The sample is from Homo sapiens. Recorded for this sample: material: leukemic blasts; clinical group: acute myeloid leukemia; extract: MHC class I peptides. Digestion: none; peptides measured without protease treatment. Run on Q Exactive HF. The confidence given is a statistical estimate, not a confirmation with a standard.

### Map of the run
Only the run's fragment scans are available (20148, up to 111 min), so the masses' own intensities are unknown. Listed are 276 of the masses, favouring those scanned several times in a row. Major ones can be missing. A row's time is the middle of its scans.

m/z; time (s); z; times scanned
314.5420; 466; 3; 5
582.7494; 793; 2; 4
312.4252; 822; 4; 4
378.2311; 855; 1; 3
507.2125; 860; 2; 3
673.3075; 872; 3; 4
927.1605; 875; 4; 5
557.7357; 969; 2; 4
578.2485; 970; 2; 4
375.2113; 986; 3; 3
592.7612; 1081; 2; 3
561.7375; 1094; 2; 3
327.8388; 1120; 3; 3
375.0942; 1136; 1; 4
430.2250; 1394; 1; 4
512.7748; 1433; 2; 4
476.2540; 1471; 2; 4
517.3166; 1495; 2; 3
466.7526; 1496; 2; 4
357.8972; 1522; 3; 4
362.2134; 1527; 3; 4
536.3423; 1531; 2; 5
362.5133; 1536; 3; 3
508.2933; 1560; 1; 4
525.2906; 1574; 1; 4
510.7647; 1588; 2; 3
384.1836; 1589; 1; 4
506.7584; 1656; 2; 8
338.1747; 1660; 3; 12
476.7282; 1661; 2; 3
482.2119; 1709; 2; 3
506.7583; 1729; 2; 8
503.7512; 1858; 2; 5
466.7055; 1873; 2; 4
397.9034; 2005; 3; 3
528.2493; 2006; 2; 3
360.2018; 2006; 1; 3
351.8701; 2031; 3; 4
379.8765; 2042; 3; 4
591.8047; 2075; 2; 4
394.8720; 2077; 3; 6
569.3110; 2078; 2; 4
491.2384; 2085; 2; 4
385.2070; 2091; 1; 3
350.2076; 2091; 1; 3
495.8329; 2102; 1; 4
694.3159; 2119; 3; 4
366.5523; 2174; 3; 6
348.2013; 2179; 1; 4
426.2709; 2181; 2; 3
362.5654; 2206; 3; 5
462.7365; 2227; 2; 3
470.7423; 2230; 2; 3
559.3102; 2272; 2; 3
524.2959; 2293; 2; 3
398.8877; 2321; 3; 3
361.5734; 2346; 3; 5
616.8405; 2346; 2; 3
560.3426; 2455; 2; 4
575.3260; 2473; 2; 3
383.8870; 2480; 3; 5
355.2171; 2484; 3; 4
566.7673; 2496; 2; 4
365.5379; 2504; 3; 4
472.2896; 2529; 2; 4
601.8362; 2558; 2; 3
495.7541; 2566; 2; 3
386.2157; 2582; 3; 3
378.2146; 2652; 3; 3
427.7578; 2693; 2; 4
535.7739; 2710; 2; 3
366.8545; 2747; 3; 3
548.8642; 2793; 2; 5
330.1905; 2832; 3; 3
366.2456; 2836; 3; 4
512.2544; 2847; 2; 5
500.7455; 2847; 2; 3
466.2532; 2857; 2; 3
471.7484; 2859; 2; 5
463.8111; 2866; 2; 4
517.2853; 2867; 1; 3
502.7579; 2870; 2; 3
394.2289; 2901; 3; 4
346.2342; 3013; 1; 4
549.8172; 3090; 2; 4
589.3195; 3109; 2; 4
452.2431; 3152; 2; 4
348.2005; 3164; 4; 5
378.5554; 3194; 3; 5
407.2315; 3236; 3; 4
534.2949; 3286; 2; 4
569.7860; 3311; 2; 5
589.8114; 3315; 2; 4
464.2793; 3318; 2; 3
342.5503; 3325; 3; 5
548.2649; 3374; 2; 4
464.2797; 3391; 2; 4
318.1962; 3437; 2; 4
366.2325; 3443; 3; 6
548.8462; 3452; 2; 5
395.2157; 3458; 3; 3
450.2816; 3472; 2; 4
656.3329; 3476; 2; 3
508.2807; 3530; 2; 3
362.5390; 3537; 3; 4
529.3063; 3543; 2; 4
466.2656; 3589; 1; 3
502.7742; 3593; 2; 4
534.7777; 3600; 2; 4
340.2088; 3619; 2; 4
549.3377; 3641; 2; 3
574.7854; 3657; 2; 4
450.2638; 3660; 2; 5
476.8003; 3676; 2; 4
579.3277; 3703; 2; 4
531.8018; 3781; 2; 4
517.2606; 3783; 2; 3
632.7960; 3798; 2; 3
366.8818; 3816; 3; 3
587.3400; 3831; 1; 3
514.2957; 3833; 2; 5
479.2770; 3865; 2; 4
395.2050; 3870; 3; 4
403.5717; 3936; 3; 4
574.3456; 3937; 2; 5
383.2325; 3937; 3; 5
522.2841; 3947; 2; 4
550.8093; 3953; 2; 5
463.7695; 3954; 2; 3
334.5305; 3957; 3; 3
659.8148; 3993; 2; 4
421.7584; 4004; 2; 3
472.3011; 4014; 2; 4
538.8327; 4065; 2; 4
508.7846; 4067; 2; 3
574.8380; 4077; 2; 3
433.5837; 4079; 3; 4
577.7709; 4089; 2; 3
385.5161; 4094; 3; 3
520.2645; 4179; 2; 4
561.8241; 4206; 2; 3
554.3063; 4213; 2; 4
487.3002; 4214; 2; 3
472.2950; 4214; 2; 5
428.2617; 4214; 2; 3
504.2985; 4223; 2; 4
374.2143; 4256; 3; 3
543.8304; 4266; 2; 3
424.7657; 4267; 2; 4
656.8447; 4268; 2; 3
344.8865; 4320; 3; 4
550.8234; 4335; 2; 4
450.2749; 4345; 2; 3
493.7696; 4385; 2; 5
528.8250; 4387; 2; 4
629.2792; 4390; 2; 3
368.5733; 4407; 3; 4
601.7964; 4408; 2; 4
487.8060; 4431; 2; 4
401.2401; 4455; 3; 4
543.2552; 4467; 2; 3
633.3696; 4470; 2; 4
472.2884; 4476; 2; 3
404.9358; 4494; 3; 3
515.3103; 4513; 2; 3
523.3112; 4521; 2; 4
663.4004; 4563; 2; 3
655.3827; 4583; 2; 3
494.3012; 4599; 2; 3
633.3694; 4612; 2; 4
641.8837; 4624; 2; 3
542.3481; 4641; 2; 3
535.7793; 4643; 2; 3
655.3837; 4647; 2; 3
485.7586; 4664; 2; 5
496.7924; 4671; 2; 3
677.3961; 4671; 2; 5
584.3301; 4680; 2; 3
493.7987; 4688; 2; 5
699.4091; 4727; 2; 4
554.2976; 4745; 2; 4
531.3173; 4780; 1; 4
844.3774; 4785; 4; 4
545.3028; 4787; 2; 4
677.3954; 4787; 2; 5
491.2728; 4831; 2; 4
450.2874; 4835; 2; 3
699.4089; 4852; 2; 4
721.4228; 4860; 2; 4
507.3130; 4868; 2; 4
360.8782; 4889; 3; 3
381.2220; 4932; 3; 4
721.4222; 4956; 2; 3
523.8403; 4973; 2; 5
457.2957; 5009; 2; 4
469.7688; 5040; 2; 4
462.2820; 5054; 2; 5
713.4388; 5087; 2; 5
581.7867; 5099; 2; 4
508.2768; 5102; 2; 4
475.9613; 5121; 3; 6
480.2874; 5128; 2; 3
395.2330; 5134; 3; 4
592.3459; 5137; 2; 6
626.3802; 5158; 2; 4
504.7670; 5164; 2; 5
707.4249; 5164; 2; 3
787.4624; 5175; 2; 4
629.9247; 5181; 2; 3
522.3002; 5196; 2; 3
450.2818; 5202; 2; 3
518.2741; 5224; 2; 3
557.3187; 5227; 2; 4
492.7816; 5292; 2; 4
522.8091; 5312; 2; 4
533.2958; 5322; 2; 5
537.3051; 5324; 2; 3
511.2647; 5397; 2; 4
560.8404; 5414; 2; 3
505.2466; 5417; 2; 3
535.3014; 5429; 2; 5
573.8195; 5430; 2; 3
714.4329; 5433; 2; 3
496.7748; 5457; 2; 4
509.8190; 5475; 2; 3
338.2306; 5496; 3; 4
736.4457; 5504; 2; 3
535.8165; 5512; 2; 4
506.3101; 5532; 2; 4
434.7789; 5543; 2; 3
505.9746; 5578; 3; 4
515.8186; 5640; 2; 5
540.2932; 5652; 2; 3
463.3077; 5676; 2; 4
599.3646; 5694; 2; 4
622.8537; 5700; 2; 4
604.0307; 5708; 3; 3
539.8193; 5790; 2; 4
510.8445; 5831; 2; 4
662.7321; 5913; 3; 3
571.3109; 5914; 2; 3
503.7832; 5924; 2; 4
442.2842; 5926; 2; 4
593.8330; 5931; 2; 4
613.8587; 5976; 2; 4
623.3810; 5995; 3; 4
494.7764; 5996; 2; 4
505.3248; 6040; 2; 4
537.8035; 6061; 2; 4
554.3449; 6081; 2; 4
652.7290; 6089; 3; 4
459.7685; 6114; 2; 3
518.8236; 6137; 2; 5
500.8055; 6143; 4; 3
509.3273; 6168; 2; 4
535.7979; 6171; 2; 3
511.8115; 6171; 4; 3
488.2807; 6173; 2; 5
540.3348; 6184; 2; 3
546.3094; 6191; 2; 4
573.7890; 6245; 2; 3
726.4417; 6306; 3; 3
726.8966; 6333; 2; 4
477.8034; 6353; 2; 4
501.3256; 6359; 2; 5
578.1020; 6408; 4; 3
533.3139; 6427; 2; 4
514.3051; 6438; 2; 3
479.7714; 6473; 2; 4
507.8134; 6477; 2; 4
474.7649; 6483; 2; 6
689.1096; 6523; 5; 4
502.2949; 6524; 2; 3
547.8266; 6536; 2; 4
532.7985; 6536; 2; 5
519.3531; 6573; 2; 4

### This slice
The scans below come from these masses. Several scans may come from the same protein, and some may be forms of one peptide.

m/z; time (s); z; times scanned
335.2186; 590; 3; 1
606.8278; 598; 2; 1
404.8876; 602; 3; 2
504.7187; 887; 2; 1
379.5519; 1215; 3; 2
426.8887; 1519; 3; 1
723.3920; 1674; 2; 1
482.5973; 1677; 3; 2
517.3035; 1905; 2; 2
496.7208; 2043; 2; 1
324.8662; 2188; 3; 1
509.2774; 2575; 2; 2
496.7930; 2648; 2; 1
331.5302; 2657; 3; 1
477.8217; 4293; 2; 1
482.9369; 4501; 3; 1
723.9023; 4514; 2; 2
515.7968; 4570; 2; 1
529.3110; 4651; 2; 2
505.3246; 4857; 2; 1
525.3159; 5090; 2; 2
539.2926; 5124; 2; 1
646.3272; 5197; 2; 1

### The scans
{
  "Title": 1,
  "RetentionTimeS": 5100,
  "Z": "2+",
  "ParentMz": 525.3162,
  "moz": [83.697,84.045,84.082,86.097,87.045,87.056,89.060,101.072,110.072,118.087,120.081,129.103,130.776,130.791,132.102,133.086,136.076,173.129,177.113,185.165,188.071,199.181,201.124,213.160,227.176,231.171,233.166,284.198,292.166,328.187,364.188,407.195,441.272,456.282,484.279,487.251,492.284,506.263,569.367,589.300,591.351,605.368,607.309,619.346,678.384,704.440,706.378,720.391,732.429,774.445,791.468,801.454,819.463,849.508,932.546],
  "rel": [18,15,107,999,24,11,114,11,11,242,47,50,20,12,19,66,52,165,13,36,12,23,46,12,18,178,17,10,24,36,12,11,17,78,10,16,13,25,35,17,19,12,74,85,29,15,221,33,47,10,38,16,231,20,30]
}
Assignment: SLYKDVILV (99%)
Source protein: Beta-galactoside alpha-2,6-sialyltransferase 2 (ST6GAL2, Q96JF0)
Peaks accounted for: imm. K-NH3 (84.082) | imm. L/I (86.097) | y1 (118.087) | imm. Y (136.076) | a2 (173.129) | internal IL-CO (199.181) | b2 (201.124) | y2-H2O (213.160) | internal IL (227.176) | y2 (231.171) | internal YK (292.166) | internal DVI (328.187) | b3 (364.188) | internal YKD (407.195) | internal DVIL (441.272) | internal KDVI (456.282) | b4 (492.284) | internal YKDV (506.263) | b5-H2O (589.300) | b5 (607.309) | a6 (678.384) | b6 (706.378) | a7 (791.468) | b7-H2O (801.454) | b7 (819.463) | y7 (849.508) | b8 (932.546)

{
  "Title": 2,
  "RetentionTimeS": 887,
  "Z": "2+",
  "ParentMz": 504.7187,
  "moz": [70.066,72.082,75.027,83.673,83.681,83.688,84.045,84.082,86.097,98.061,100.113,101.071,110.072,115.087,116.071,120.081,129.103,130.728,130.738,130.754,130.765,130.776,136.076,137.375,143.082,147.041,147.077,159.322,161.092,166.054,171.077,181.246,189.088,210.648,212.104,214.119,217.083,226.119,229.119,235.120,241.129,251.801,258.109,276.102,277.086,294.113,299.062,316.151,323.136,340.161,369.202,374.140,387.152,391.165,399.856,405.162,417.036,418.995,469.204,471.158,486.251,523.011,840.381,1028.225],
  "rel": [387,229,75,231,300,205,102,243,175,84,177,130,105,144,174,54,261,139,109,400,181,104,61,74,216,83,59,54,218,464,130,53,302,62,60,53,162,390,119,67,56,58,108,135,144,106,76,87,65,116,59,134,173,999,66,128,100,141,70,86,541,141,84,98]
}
Assignment: STSEVNPQM(+15.99) (99%)
Source protein: Serine/threonine-protein kinase LATS1 (LATS1, O95835)
Peaks accounted for: imm. P (70.066) | imm. V (72.082) | imm. E-H2O (84.045) | imm. Q (101.071) | a2 (161.092) | y1 (166.054) | b2-H2O (171.077) | b2 (189.088) | b3-H2O (258.109) | y2-H2O (276.102) | y2-NH3 (277.086) | y2 (294.113) | internal SEV (316.151) | internal NPQ (340.161) | y3-NH3 (374.140) | b4-H2O (387.152) | y3 (391.165) | b4 (405.162)

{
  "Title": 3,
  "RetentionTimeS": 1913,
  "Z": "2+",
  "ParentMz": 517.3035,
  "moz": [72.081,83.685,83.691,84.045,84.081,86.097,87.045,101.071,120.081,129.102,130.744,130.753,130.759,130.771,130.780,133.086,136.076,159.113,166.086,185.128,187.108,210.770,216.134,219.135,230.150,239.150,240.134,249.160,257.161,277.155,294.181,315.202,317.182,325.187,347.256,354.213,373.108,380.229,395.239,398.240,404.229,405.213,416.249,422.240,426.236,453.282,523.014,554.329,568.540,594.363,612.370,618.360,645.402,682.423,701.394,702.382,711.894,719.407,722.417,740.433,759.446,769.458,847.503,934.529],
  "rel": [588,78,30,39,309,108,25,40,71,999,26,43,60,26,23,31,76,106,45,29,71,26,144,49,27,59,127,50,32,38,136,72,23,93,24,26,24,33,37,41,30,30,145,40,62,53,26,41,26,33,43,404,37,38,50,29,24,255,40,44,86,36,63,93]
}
Assignment: VSKTPVQKF (99%)
Source protein: Protein TESPA1 (TESPA1, A2RU30)
Peaks accounted for: imm. V (72.081) | imm. Q-NH3 (84.045) | imm. K-NH3 (84.081) | imm. Q (101.071) | imm. F (120.081) | a2 (159.113) | y1 (166.086) | b2 (187.108) | internal SK (216.134) | internal KT (230.150) | internal QK (257.161) | y2-NH3 (277.155) | y2 (294.181) | b3 (315.202) | internal SKT (317.182) | internal PVQ (325.187) | b4-H2O (398.240) | y3-H2O (404.229) | y3-NH3 (405.213) | b4 (416.249) | y3 (422.240) | internal TPVQ (426.236) | internal PVQK (453.282) | b6-H2O (594.363) | b6 (612.370) | y5 (618.360) | y6-H2O (701.394) | y6-NH3 (702.382) | y6 (719.407) | b7-H2O (722.417) | b7 (740.433) | y7 (847.503) | y8 (934.529)

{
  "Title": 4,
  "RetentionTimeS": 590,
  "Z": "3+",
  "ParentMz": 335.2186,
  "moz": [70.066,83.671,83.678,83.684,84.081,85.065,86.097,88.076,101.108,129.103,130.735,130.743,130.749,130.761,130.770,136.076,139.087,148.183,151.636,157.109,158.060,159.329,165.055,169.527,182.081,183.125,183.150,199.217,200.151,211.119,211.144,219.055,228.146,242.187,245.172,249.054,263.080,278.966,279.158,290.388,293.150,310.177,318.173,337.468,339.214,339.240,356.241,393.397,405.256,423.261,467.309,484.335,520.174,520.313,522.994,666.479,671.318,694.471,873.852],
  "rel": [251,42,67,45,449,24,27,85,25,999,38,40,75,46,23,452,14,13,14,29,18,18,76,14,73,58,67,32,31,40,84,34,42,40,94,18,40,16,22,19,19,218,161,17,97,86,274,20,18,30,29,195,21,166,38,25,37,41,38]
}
Assignment: RAKKPIKY (99%)
Source protein: DNA topoisomerase 2-alpha (TOP2A, P11388)
Peaks accounted for: imm. P (70.066) | imm. K-NH3 (84.081) | imm. L/I (86.097) | imm. K (101.108) | imm. Y (136.076) | y1 (182.081) | a2 (200.151) | b2-NH3 (211.119) | b2 (228.146) | y2-NH3 (293.150) | y2 (310.177) | b3-NH3 (339.214) | internal KPI (339.240) | b3 (356.241) | y3 (423.261) | b4-NH3 (467.309) | b4 (484.335) | y4 (520.313) | a6 (666.479) | b6 (694.471)

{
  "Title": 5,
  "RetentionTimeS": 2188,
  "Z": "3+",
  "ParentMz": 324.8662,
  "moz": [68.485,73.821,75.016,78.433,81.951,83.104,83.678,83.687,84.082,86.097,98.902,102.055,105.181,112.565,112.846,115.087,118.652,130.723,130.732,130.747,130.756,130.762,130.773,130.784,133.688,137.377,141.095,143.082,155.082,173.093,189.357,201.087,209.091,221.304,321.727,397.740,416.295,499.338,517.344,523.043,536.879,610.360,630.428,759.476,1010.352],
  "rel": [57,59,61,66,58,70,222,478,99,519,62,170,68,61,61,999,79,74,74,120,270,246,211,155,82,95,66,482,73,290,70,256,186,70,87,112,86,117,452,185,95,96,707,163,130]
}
Assignment: AAAEITRKL (99%)
Source protein: Nucleolar protein 56 (NOP56, O00567)
Peaks accounted for: imm. K-NH3 (84.082) | imm. L/I (86.097) | imm. E (102.055) | a2 (115.087) | b2 (143.082) | internal AE-CO (173.093) | internal AE (201.087) | y3 (416.295) | y4-H2O (499.338) | y4 (517.344) | y5 (630.428) | y6 (759.476)

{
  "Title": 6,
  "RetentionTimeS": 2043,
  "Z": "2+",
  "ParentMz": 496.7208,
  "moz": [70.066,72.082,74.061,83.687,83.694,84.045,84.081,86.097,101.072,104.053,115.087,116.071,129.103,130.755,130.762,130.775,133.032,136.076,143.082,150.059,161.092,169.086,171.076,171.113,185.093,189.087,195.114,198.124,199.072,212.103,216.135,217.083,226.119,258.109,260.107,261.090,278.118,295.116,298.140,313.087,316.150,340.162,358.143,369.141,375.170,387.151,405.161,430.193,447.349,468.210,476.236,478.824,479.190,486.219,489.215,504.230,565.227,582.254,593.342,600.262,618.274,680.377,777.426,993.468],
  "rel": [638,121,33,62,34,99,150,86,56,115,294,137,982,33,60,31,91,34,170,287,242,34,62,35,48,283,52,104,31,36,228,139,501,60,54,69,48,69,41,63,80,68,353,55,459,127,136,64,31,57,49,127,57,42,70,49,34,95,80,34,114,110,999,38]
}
Relative to scan 2, the neutral mass is about 16.00 Da lighter. The peaks in common include that scan's b2 and b4. Moved by the same mass: scan 2's y1 to 150.059, y2 to 278.118, y3 to 375.170.
Assignment: STSEVNPQM (99%)
Source protein: Serine/threonine-protein kinase LATS1 (LATS1, O95835)
Peaks accounted for: imm. P (70.066) | imm. V (72.082) | imm. T (74.061) | imm. E-H2O (84.045) | imm. Q (101.072) | imm. M (104.053) | y1 (150.059) | a2 (161.092) | b2-H2O (171.076) | b2 (189.087) | b3-H2O (258.109) | y2-H2O (260.107) | y2-NH3 (261.090) | y2 (278.118) | internal SEV-H2O (298.140) | internal SEV (316.150) | internal NPQ (340.162) | y3-NH3 (358.143) | y3 (375.170) | b4-H2O (387.151) | b4 (405.161) | internal SEVN (430.193) | a5 (476.236) | b5-H2O (486.219) | y4 (489.215) | b5 (504.230) | b6-H2O (600.262) | b6 (618.274)

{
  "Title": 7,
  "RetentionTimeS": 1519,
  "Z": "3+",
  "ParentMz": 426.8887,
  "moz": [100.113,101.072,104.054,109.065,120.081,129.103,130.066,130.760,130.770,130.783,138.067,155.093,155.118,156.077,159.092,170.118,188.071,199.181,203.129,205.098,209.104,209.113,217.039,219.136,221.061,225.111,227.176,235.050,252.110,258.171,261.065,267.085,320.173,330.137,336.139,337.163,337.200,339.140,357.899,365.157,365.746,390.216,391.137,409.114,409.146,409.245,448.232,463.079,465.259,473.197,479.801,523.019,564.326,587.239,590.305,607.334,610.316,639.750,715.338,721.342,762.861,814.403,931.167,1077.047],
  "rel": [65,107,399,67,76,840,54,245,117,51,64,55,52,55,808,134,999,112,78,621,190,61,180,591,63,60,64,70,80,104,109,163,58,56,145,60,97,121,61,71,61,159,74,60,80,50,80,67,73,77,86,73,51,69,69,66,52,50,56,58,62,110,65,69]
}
Assignment: KAHQVKNHMW (99%)
Source protein: DNA topoisomerase 2-alpha (TOP2A, P11388)
Peaks accounted for: imm. Q (101.072) | imm. M (104.054) | imm. W (159.092) | y1 (205.098) | b3-NH3 (320.173) | y2 (336.139) | internal AHQ (337.163) | b3 (337.200) | b4-NH3 (448.232) | b4 (465.259) | y3 (473.197) | b5 (564.326) | y4 (587.239) | y5 (715.338) | y6 (814.403)

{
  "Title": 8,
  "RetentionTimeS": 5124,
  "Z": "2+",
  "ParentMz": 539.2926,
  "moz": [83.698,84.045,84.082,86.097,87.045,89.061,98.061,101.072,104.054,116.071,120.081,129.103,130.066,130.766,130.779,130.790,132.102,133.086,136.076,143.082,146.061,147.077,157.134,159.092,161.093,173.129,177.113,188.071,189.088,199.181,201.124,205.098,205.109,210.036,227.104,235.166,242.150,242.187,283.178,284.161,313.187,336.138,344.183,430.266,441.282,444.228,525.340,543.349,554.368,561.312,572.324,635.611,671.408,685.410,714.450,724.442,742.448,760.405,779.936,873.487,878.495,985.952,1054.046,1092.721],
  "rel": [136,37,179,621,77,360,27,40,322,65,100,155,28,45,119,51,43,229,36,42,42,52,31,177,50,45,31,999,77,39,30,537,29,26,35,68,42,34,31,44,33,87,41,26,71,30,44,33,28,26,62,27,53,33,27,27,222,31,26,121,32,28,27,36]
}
Assignment: STIKIQAMW (99%)
Source protein: Abnormal spindle-like microcephaly-associated protein (ASPM, Q8IZT6)
Peaks accounted for: imm. Q-NH3 (84.045) | imm. K-NH3 (84.082) | imm. L/I (86.097) | imm. Q (101.072) | imm. M (104.054) | imm. W (159.092) | a2 (161.093) | b2 (189.088) | y1 (205.098) | b3-H2O (284.161) | internal IQA (313.187) | y2 (336.138) | b4 (430.266) | internal KIQA (441.282) | internal IQAM (444.228) | b5-H2O (525.340) | b5 (543.349) | b6 (671.408) | a7 (714.450) | b7-H2O (724.442) | b7 (742.448) | b8 (873.487)

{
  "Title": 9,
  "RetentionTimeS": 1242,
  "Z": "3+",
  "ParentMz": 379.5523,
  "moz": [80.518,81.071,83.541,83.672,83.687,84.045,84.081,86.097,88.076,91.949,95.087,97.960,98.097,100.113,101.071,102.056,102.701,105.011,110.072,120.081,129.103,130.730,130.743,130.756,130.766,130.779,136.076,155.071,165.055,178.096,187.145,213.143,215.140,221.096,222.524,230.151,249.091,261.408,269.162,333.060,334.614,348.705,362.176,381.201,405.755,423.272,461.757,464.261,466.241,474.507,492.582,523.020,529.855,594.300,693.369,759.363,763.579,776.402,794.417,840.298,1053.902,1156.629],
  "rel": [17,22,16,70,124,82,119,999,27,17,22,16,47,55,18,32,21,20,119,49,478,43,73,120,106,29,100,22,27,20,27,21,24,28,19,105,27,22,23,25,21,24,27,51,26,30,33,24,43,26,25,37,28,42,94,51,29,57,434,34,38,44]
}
Assignment: ITKTVQQRY (99%)
Source protein: Abnormal spindle-like microcephaly-associated protein (ASPM, Q8IZT6)
Peaks accounted for: imm. Q-NH3 (84.045) | imm. K-NH3 (84.081) | imm. L/I (86.097) | imm. Q (101.071) | imm. Y (136.076) | a2 (187.145) | b2 (215.140) | internal TK (230.151) | y7++ (461.757) | y3 (466.241) | y4 (594.300) | y5 (693.369) | y6-H2O (776.402) | y6 (794.417)

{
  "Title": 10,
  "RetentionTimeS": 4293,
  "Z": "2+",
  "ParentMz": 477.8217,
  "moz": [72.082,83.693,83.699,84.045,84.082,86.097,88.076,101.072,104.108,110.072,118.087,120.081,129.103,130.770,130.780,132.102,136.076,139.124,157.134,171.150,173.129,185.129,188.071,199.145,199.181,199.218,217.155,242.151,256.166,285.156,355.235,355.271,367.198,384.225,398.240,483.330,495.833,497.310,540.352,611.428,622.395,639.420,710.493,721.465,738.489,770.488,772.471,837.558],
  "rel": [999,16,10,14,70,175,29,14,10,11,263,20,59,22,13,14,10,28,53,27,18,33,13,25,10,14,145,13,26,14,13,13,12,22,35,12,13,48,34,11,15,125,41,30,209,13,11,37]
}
Assignment: KILQGVVVV (99%)
Source protein: DNA repair protein XRCC1 (XRCC1, P18887)
Peaks accounted for: imm. V (72.082) | imm. Q-NH3 (84.045) | imm. K-NH3 (84.082) | imm. L/I (86.097) | imm. Q (101.072) | y1 (118.087) | y2-H2O (199.145) | y2 (217.155) | internal LQ (242.151) | internal GVV (256.166) | internal QGV (285.156) | internal ILQ (355.235) | b3 (355.271) | internal QGVV (384.225) | internal LQGV (398.240) | b4 (483.330) | b5 (540.352) | a6 (611.428) | b6-NH3 (622.395) | b6 (639.420) | a7 (710.493) | b7-NH3 (721.465) | b7 (738.489) | b8 (837.558)

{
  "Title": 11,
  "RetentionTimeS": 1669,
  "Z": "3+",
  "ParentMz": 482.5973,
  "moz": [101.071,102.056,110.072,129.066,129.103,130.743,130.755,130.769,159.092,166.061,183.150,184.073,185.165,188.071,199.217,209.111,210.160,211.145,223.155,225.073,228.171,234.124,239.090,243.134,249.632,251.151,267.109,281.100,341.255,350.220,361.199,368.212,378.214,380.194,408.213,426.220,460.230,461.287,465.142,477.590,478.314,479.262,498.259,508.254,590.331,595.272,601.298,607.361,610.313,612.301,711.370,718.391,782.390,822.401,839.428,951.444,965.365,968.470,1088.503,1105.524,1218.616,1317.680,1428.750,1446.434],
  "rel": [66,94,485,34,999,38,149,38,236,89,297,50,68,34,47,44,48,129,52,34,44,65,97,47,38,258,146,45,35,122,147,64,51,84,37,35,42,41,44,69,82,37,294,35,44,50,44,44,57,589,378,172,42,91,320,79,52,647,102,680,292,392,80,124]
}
Assignment: KVIHEQVNHRW (99%)
Source protein: DNA topoisomerase 2-alpha (TOP2A, P11388)
Peaks accounted for: imm. Q (101.071) | imm. E (102.056) | imm. H (110.072) | imm. W (159.092) | b2-H2O (210.160) | b2-NH3 (211.145) | internal IH-CO (223.155) | b2 (228.171) | y3++ (249.632) | internal IH (251.151) | internal HE (267.109) | b3 (341.255) | internal VIH (350.220) | y2 (361.199) | b6++ (368.212) | internal IHE (380.194) | internal NHR (408.213) | b4-NH3 (461.287) | b4 (478.314) | internal VIHE (479.262) | y3 (498.259) | internal IHEQ (508.254) | b5-NH3 (590.331) | y4-NH3 (595.272) | y9-NH3++ (601.298) | b5 (607.361) | y4 (612.301) | y5 (711.370) | b6-NH3 (718.391) | y6-NH3 (822.401) | y6 (839.428) | y7-NH3 (951.444) | y7 (968.470) | y8-NH3 (1088.503) | y8 (1105.524) | y9 (1218.616) | y10 (1317.680)

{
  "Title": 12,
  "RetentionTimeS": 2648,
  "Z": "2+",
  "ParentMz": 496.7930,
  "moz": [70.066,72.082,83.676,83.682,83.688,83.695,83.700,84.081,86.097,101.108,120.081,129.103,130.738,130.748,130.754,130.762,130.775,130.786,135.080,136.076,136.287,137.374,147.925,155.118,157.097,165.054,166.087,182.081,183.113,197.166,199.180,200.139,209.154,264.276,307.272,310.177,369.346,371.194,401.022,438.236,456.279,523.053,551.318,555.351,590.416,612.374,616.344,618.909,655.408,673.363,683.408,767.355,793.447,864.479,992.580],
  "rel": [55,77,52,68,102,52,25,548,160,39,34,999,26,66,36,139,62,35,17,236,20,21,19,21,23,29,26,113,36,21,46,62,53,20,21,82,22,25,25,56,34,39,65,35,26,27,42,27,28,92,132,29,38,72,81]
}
Assignment: KALELGAKY (99%)
Source protein: DNA repair protein XRCC1 (XRCC1, P18887)
Peaks accounted for: imm. K-NH3 (84.081) | imm. L/I (86.097) | a1 (101.108) | imm. Y (136.076) | y1 (182.081) | b2-NH3 (183.113) | b2 (200.139) | y2 (310.177) | internal ELGA (371.194) | y4 (438.236) | y5 (551.318) | b5 (555.351) | b6 (612.374) | b7 (683.408) | y7 (793.447) | y8 (864.479) | prec (992.580)

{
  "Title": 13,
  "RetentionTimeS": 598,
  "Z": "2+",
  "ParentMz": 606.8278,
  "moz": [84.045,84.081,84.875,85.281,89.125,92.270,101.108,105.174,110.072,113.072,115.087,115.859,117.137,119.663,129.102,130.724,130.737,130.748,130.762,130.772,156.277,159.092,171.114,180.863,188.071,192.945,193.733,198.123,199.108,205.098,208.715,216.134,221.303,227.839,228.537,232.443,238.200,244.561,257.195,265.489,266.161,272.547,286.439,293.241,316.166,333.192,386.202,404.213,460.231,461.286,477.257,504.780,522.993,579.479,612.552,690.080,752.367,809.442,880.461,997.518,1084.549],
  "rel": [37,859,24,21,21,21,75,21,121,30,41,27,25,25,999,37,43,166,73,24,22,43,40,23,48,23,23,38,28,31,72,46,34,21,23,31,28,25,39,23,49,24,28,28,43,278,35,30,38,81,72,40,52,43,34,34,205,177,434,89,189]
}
Assignment: KSSTPNHKKW (99%)
Source protein: DNA topoisomerase 2-alpha (TOP2A, P11388)
Peaks accounted for: imm. K-NH3 (84.081) | a1 (101.108) | imm. H (110.072) | imm. W (159.092) | b2-H2O (198.123) | b2-NH3 (199.108) | y1 (205.098) | b2 (216.134) | y2-NH3 (316.166) | y2 (333.192) | b4-H2O (386.202) | b4 (404.213) | y3 (461.286) | internal PNHK (477.257) | b9++ (504.780) | b7 (752.367) | y6 (809.442) | b8 (880.461) | y8 (997.518) | y9 (1084.549)

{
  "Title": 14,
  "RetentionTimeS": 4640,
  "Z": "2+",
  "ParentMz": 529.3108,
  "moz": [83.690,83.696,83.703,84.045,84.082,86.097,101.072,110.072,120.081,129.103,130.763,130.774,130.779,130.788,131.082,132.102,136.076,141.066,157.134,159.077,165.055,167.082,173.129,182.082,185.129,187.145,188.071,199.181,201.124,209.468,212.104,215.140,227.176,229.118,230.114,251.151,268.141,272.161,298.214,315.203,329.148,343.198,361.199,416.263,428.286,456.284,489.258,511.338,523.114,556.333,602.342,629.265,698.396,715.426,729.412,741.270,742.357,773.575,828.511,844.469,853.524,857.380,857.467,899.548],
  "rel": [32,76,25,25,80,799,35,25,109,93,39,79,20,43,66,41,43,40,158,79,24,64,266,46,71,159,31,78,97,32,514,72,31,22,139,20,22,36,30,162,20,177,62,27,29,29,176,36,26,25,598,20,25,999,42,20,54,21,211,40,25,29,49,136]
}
Assignment: ASAIIIQRW (99%)
Source protein: Abnormal spindle-like microcephaly-associated protein (ASPM, Q8IZT6)
Peaks accounted for: imm. Q-NH3 (84.045) | imm. L/I (86.097) | imm. Q (101.072) | a2 (131.082) | b2-H2O (141.066) | internal AI-CO (157.134) | b2 (159.077) | internal AI (185.129) | internal II-CO (199.181) | b3-H2O (212.104) | internal II (227.176) | b3 (230.114) | internal SAI (272.161) | internal AII (298.214) | a4 (315.203) | b4 (343.198) | y2 (361.199) | a5 (428.286) | b5 (456.284) | y3 (489.258) | internal IIQR (511.338) | y4 (602.342) | y5-NH3 (698.396) | y5 (715.426) | y6 (828.511) | b8 (853.524) | y7 (899.548)

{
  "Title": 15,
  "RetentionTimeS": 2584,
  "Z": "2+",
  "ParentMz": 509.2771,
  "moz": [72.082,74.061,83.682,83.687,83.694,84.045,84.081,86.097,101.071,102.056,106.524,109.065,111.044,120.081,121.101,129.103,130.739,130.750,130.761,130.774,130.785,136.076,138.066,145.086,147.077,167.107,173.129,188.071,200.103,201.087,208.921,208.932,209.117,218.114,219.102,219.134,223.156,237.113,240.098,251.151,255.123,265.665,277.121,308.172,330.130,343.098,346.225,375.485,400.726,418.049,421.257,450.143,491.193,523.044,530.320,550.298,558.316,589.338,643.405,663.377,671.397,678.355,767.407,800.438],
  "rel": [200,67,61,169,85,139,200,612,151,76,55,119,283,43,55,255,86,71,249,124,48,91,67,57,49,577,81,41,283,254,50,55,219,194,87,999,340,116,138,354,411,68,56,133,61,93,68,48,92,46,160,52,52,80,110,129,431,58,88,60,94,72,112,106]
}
Assignment: HLLGHLEQA (99%)
Source protein: PR domain zinc finger protein 15 (PRDM15, P57071)
Peaks accounted for: imm. E-H2O (84.045) | imm. L/I (86.097) | imm. Q (101.071) | imm. E (102.056) | y2-H2O (200.103) | y2-NH3 (201.087) | y2 (218.114) | a2 (223.156) | b2 (251.151) | internal LGH (308.172) | y3-NH3 (330.130) | b3-H2O (346.225) | b7++ (400.726) | b4 (421.257) | a5 (530.320) | b5 (558.316) | a6 (643.405) | b6 (671.397) | y7 (767.407) | b7 (800.438)

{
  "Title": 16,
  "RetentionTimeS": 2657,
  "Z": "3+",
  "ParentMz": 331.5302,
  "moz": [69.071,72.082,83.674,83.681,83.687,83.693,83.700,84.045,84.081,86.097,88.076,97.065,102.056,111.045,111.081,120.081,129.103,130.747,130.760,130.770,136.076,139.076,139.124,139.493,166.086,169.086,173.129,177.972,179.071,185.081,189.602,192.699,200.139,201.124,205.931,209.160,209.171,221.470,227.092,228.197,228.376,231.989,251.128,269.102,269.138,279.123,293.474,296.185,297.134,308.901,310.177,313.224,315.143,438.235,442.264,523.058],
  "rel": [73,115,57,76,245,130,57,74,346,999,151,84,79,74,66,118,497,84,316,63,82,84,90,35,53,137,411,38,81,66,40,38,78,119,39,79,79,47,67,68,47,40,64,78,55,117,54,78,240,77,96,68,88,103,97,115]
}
Same neutral mass as scan 12, in a different charge state and at about the same time. The peaks in common include that scan's b2, y2 and y4.
Assignment: KALELGAKY (98%)
Source protein: DNA repair protein XRCC1 (XRCC1, P18887)
Peaks accounted for: imm. E-H2O (84.045) | imm. K-NH3 (84.081) | imm. L/I (86.097) | imm. E (102.056) | imm. Y (136.076) | b2 (200.139) | y2 (310.177) | b3 (313.224) | y4 (438.235) | b4 (442.264)

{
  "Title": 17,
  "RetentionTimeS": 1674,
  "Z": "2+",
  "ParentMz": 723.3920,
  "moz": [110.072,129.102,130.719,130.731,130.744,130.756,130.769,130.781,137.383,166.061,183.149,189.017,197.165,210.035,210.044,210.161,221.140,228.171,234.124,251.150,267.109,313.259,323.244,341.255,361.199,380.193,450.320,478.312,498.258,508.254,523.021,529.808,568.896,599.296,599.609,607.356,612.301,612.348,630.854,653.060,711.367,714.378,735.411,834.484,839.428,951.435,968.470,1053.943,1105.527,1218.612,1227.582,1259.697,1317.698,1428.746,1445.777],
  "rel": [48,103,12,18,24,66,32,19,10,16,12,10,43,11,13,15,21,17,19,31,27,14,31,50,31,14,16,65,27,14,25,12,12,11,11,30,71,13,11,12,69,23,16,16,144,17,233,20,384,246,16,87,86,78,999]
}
Same neutral mass as scan 11, in a different charge state and at about the same time. The peaks in common include that scan's y2, y3, y4, y5, y6, y7, y8 and y9.
Assignment: KVIHEQVNHRW (99%)
Source protein: DNA topoisomerase 2-alpha (TOP2A, P11388)
Peaks accounted for: imm. H (110.072) | b2-H2O (210.161) | b2 (228.171) | internal IH (251.150) | internal HE (267.109) | a3 (313.259) | b3-H2O (323.244) | b3 (341.255) | y2 (361.199) | internal IHE (380.193) | a4 (450.320) | b4 (478.312) | y3 (498.258) | internal IHEQ (508.254) | b5 (607.356) | y4 (612.301) | b10-H2O++ (612.348) | y5 (711.367) | b6 (735.411) | b7 (834.484) | y6 (839.428) | y7 (968.470) | y8 (1105.527) | y9 (1218.612) | prec (1445.777)

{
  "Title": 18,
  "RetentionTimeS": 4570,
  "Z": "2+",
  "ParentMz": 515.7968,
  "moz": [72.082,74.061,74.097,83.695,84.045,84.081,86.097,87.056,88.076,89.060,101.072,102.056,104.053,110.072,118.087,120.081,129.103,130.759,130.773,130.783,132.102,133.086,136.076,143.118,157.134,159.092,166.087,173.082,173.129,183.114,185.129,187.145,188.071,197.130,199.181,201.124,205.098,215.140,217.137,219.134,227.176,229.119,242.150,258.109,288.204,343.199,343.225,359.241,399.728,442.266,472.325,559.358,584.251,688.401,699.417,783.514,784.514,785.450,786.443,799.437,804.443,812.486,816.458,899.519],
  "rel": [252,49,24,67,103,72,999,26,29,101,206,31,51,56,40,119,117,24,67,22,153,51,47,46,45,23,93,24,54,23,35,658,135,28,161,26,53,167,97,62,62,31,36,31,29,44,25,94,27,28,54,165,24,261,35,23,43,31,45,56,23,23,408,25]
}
Assignment: TLQESLARL (99%)
Source protein: Fanconi anemia group F protein (FANCF, Q9NPI8)
Peaks accounted for: a1 (74.061) | imm. E-H2O (84.045) | imm. L/I (86.097) | imm. Q (101.072) | imm. E (102.056) | y1 (132.102) | internal LA-CO (157.134) | internal SL-CO (173.129) | internal SL-H2O (183.114) | internal LA (185.129) | a2 (187.145) | b2-H2O (197.130) | internal SL (201.124) | b2 (215.140) | internal LQ (242.150) | internal QE (258.109) | y2 (288.204) | b3 (343.199) | y3 (359.241) | y7-H2O++ (399.728) | y4 (472.325) | y5 (559.358) | y6 (688.401) | y7-NH3 (799.437) | y7 (816.458)

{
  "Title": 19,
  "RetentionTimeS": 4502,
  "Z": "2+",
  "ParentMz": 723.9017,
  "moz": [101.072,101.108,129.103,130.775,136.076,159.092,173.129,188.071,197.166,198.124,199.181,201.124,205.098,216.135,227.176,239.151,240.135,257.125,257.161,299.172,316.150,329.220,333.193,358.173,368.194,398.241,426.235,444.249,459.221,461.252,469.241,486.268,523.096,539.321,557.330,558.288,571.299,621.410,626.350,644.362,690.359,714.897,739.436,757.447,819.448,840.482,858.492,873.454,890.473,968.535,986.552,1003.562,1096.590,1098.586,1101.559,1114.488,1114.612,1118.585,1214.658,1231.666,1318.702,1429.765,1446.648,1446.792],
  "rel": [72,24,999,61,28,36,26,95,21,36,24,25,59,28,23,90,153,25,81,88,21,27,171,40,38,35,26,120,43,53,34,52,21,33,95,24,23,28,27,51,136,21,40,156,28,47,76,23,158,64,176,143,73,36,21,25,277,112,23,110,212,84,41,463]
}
Assignment: KSLDLSITQQKW (99%)
Source protein: Protein TESPA1 (TESPA1, A2RU30)
Peaks accounted for: imm. Q (101.072) | a1 (101.108) | imm. W (159.092) | internal SL-CO (173.129) | b2-H2O (198.124) | internal SL (201.124) | y1 (205.098) | b2 (216.135) | internal QQ (257.125) | internal QK (257.161) | internal SLD (316.150) | b3 (329.220) | y2 (333.193) | internal TQQ (358.173) | b4-H2O (426.235) | b4 (444.249) | y3 (461.252) | internal TQQK (486.268) | b5-H2O (539.321) | b5 (557.330) | y4-H2O (571.299) | b6-H2O (626.350) | b6 (644.362) | y5 (690.359) | prec-H2O++ (714.897) | b7-H2O (739.436) | b7 (757.447) | b8-H2O (840.482) | b8 (858.492) | y7-NH3 (873.454) | y7 (890.473) | b9-H2O (968.535) | b9 (986.552) | y8 (1003.562) | y9-NH3 (1101.559) | b10 (1114.612) | y9 (1118.585) | y10 (1231.666) | y11 (1318.702) | prec (1446.792)

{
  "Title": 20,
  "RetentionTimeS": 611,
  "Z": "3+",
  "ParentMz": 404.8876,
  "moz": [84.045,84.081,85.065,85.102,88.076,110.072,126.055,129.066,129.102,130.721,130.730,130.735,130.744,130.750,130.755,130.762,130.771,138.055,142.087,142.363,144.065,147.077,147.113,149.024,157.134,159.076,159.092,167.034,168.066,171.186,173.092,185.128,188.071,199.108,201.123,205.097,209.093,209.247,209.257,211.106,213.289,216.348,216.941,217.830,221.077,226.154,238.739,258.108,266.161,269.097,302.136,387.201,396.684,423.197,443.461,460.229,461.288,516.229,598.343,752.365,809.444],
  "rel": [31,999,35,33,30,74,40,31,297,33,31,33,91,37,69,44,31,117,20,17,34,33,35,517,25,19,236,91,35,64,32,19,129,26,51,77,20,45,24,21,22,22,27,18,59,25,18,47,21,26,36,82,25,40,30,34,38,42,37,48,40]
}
The same neutral mass as scan 13, in a different charge state and at about the same time. Shared peaks include that scan's b7, y1, y3 and y6.
Assignment: KSSTPNHKKW (90%)
Source protein: DNA topoisomerase 2-alpha (TOP2A, P11388)
Peaks accounted for: imm. K-NH3 (84.081) | imm. H (110.072) | imm. W (159.092) | b2-NH3 (199.108) | y1 (205.097) | y3 (461.288) | y4 (598.343) | b7 (752.365) | y6 (809.444)

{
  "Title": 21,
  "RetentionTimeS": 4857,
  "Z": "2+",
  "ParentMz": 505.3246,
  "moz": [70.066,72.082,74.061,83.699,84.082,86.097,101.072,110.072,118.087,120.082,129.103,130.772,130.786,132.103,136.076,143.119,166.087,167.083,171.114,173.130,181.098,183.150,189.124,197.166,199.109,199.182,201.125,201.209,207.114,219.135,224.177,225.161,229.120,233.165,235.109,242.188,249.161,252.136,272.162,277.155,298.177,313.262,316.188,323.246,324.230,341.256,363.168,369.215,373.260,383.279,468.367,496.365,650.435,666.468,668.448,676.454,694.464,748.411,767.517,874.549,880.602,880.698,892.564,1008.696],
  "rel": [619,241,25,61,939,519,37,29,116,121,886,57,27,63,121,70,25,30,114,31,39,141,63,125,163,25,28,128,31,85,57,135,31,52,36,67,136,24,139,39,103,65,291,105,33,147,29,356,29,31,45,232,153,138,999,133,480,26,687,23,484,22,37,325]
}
Assignment: RLLLPTPTV (90%)
Source protein: Cell division cycle and apoptosis regulator protein 1 (CCAR1, Q8IX12)
Peaks accounted for: imm. P (70.066) | imm. V (72.082) | imm. T (74.061) | imm. L/I (86.097) | y1 (118.087) | y2-H2O (201.125) | y2 (219.135) | y3-H2O (298.177) | y3 (316.188) | internal LLP (324.230) | b3 (383.279) | a4 (468.367) | b4 (496.365) | a6 (666.468) | b6-H2O (676.454) | b6 (694.464) | b8-H2O (874.549) | b8 (892.564)

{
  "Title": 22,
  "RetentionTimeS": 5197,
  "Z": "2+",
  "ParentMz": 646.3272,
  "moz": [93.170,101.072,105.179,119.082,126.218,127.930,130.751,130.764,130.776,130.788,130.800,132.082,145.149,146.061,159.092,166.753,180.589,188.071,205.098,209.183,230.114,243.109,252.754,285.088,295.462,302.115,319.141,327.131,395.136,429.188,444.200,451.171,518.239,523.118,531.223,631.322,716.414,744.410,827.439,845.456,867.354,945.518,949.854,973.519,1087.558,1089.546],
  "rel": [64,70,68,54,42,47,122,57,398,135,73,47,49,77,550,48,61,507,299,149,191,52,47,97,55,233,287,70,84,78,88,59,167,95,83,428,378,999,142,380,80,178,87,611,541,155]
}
Assignment: RTMELLTQNW (99%)
Source protein: Abnormal spindle-like microcephaly-associated protein (ASPM, Q8IZT6)
Peaks accounted for: imm. Q (101.072) | imm. W (159.092) | y1 (205.098) | internal TQ (230.114) | internal QN (243.109) | y2-NH3 (302.115) | y2 (319.141) | y3-H2O (429.188) | b4 (518.239) | y4-NH3 (531.223) | b5 (631.322) | a6 (716.414) | b6 (744.410) | b7-H2O (827.439) | b7 (845.456) | a8 (945.518) | b8 (973.519) | b9 (1087.558)

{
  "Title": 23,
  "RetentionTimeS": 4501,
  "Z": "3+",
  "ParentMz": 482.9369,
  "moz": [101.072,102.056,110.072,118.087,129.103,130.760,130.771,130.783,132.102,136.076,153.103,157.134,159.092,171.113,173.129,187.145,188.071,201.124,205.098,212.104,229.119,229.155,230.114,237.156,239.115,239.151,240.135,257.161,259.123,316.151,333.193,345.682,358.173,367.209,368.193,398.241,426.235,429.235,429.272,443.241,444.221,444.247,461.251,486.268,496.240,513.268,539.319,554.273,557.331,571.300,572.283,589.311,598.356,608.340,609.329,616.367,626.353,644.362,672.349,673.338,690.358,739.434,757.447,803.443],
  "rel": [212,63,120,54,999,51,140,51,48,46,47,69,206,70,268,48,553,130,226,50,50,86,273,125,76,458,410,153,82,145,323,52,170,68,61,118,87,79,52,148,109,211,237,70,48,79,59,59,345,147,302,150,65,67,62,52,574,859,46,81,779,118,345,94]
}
Same neutral mass as scan 19, at another charge and at about the same time. Shared peaks include that scan's b4, b5, b6, b7, y1, y2, y3 and y5.
Assignment: KSLDLSITQQKW (99%)
Source protein: Protein TESPA1 (TESPA1, A2RU30)
Peaks accounted for: imm. Q (101.072) | imm. W (159.092) | internal SL-CO (173.129) | internal SL (201.124) | y1 (205.098) | internal TQ-H2O (212.104) | internal LD (229.119) | internal TQ (230.114) | internal QK (257.161) | internal SLD (316.151) | y2 (333.193) | y5++ (345.682) | internal TQQ (358.173) | b4-H2O (426.235) | internal SLDL (429.235) | y3-H2O (443.241) | y3-NH3 (444.221) | b4 (444.247) | y3 (461.251) | internal TQQK (486.268) | b5-H2O (539.319) | b5 (557.331) | y4-H2O (571.300) | y4-NH3 (572.283) | y4 (589.311) | a6 (616.367) | b6-H2O (626.353) | b6 (644.362) | y5-H2O (672.349) | y5-NH3 (673.338) | y5 (690.358) | b7-H2O (739.434) | b7 (757.447) | y6 (803.443)

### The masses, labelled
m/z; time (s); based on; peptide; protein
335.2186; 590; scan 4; RAKKPIKY; TOP2A
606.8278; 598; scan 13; KSSTPNHKKW; TOP2A
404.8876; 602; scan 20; KSSTPNHKKW; TOP2A
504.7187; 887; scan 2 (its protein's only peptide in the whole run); STSEVNPQM(+15.99); LATS1 (rests on one peptide)
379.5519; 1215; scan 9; ITKTVQQRY; ASPM
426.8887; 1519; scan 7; KAHQVKNHMW; TOP2A
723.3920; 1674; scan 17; KVIHEQVNHRW; TOP2A
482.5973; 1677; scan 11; KVIHEQVNHRW; TOP2A
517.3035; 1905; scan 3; VSKTPVQKF; TESPA1
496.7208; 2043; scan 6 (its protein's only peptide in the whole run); STSEVNPQM; LATS1 (rests on one peptide)
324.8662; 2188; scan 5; AAAEITRKL; NOP56
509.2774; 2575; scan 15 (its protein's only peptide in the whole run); HLLGHLEQA; PRDM15 (rests on one peptide)
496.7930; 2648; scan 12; KALELGAKY; XRCC1
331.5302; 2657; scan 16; KALELGAKY; XRCC1
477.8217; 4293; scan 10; KILQGVVVV; XRCC1
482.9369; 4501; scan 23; KSLDLSITQQKW; TESPA1
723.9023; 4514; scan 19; KSLDLSITQQKW; TESPA1
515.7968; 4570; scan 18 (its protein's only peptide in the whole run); TLQESLARL; FANCF (rests on one peptide)
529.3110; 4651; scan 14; ASAIIIQRW; ASPM
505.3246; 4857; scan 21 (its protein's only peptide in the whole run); RLLLPTPTV; CCAR1 (rests on one peptide)
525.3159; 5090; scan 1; SLYKDVILV; ST6GAL2
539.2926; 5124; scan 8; STIKIQAMW; ASPM
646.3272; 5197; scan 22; RTMELLTQNW; ASPM

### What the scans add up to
- Scans 3, 19 and 23: 2 peptides of Protein TESPA1 (TESPA1, A2RU30). These scans cover residues 241-249 and 453-464 of its 521 residues.
- Scans 4, 7, 11, 13, 17 and 20: 4 peptides of DNA topoisomerase 2-alpha (TOP2A, P11388). These scans cover residues 287-297, 352-361, 599-608 and 1514-1521 of its 1531 residues.
- Scans 8, 9, 14 and 22: 4 peptides of Abnormal spindle-like microcephaly-associated protein (ASPM, Q8IZT6). These scans cover residues 980-989, 2068-2076, 2215-2223 and 2935-2943 of its 3477 residues.
- Scans 10, 12 and 16: 2 peptides of DNA repair protein XRCC1 (XRCC1, P18887). These scans cover residues 318-326 and 341-349 of its 633 residues.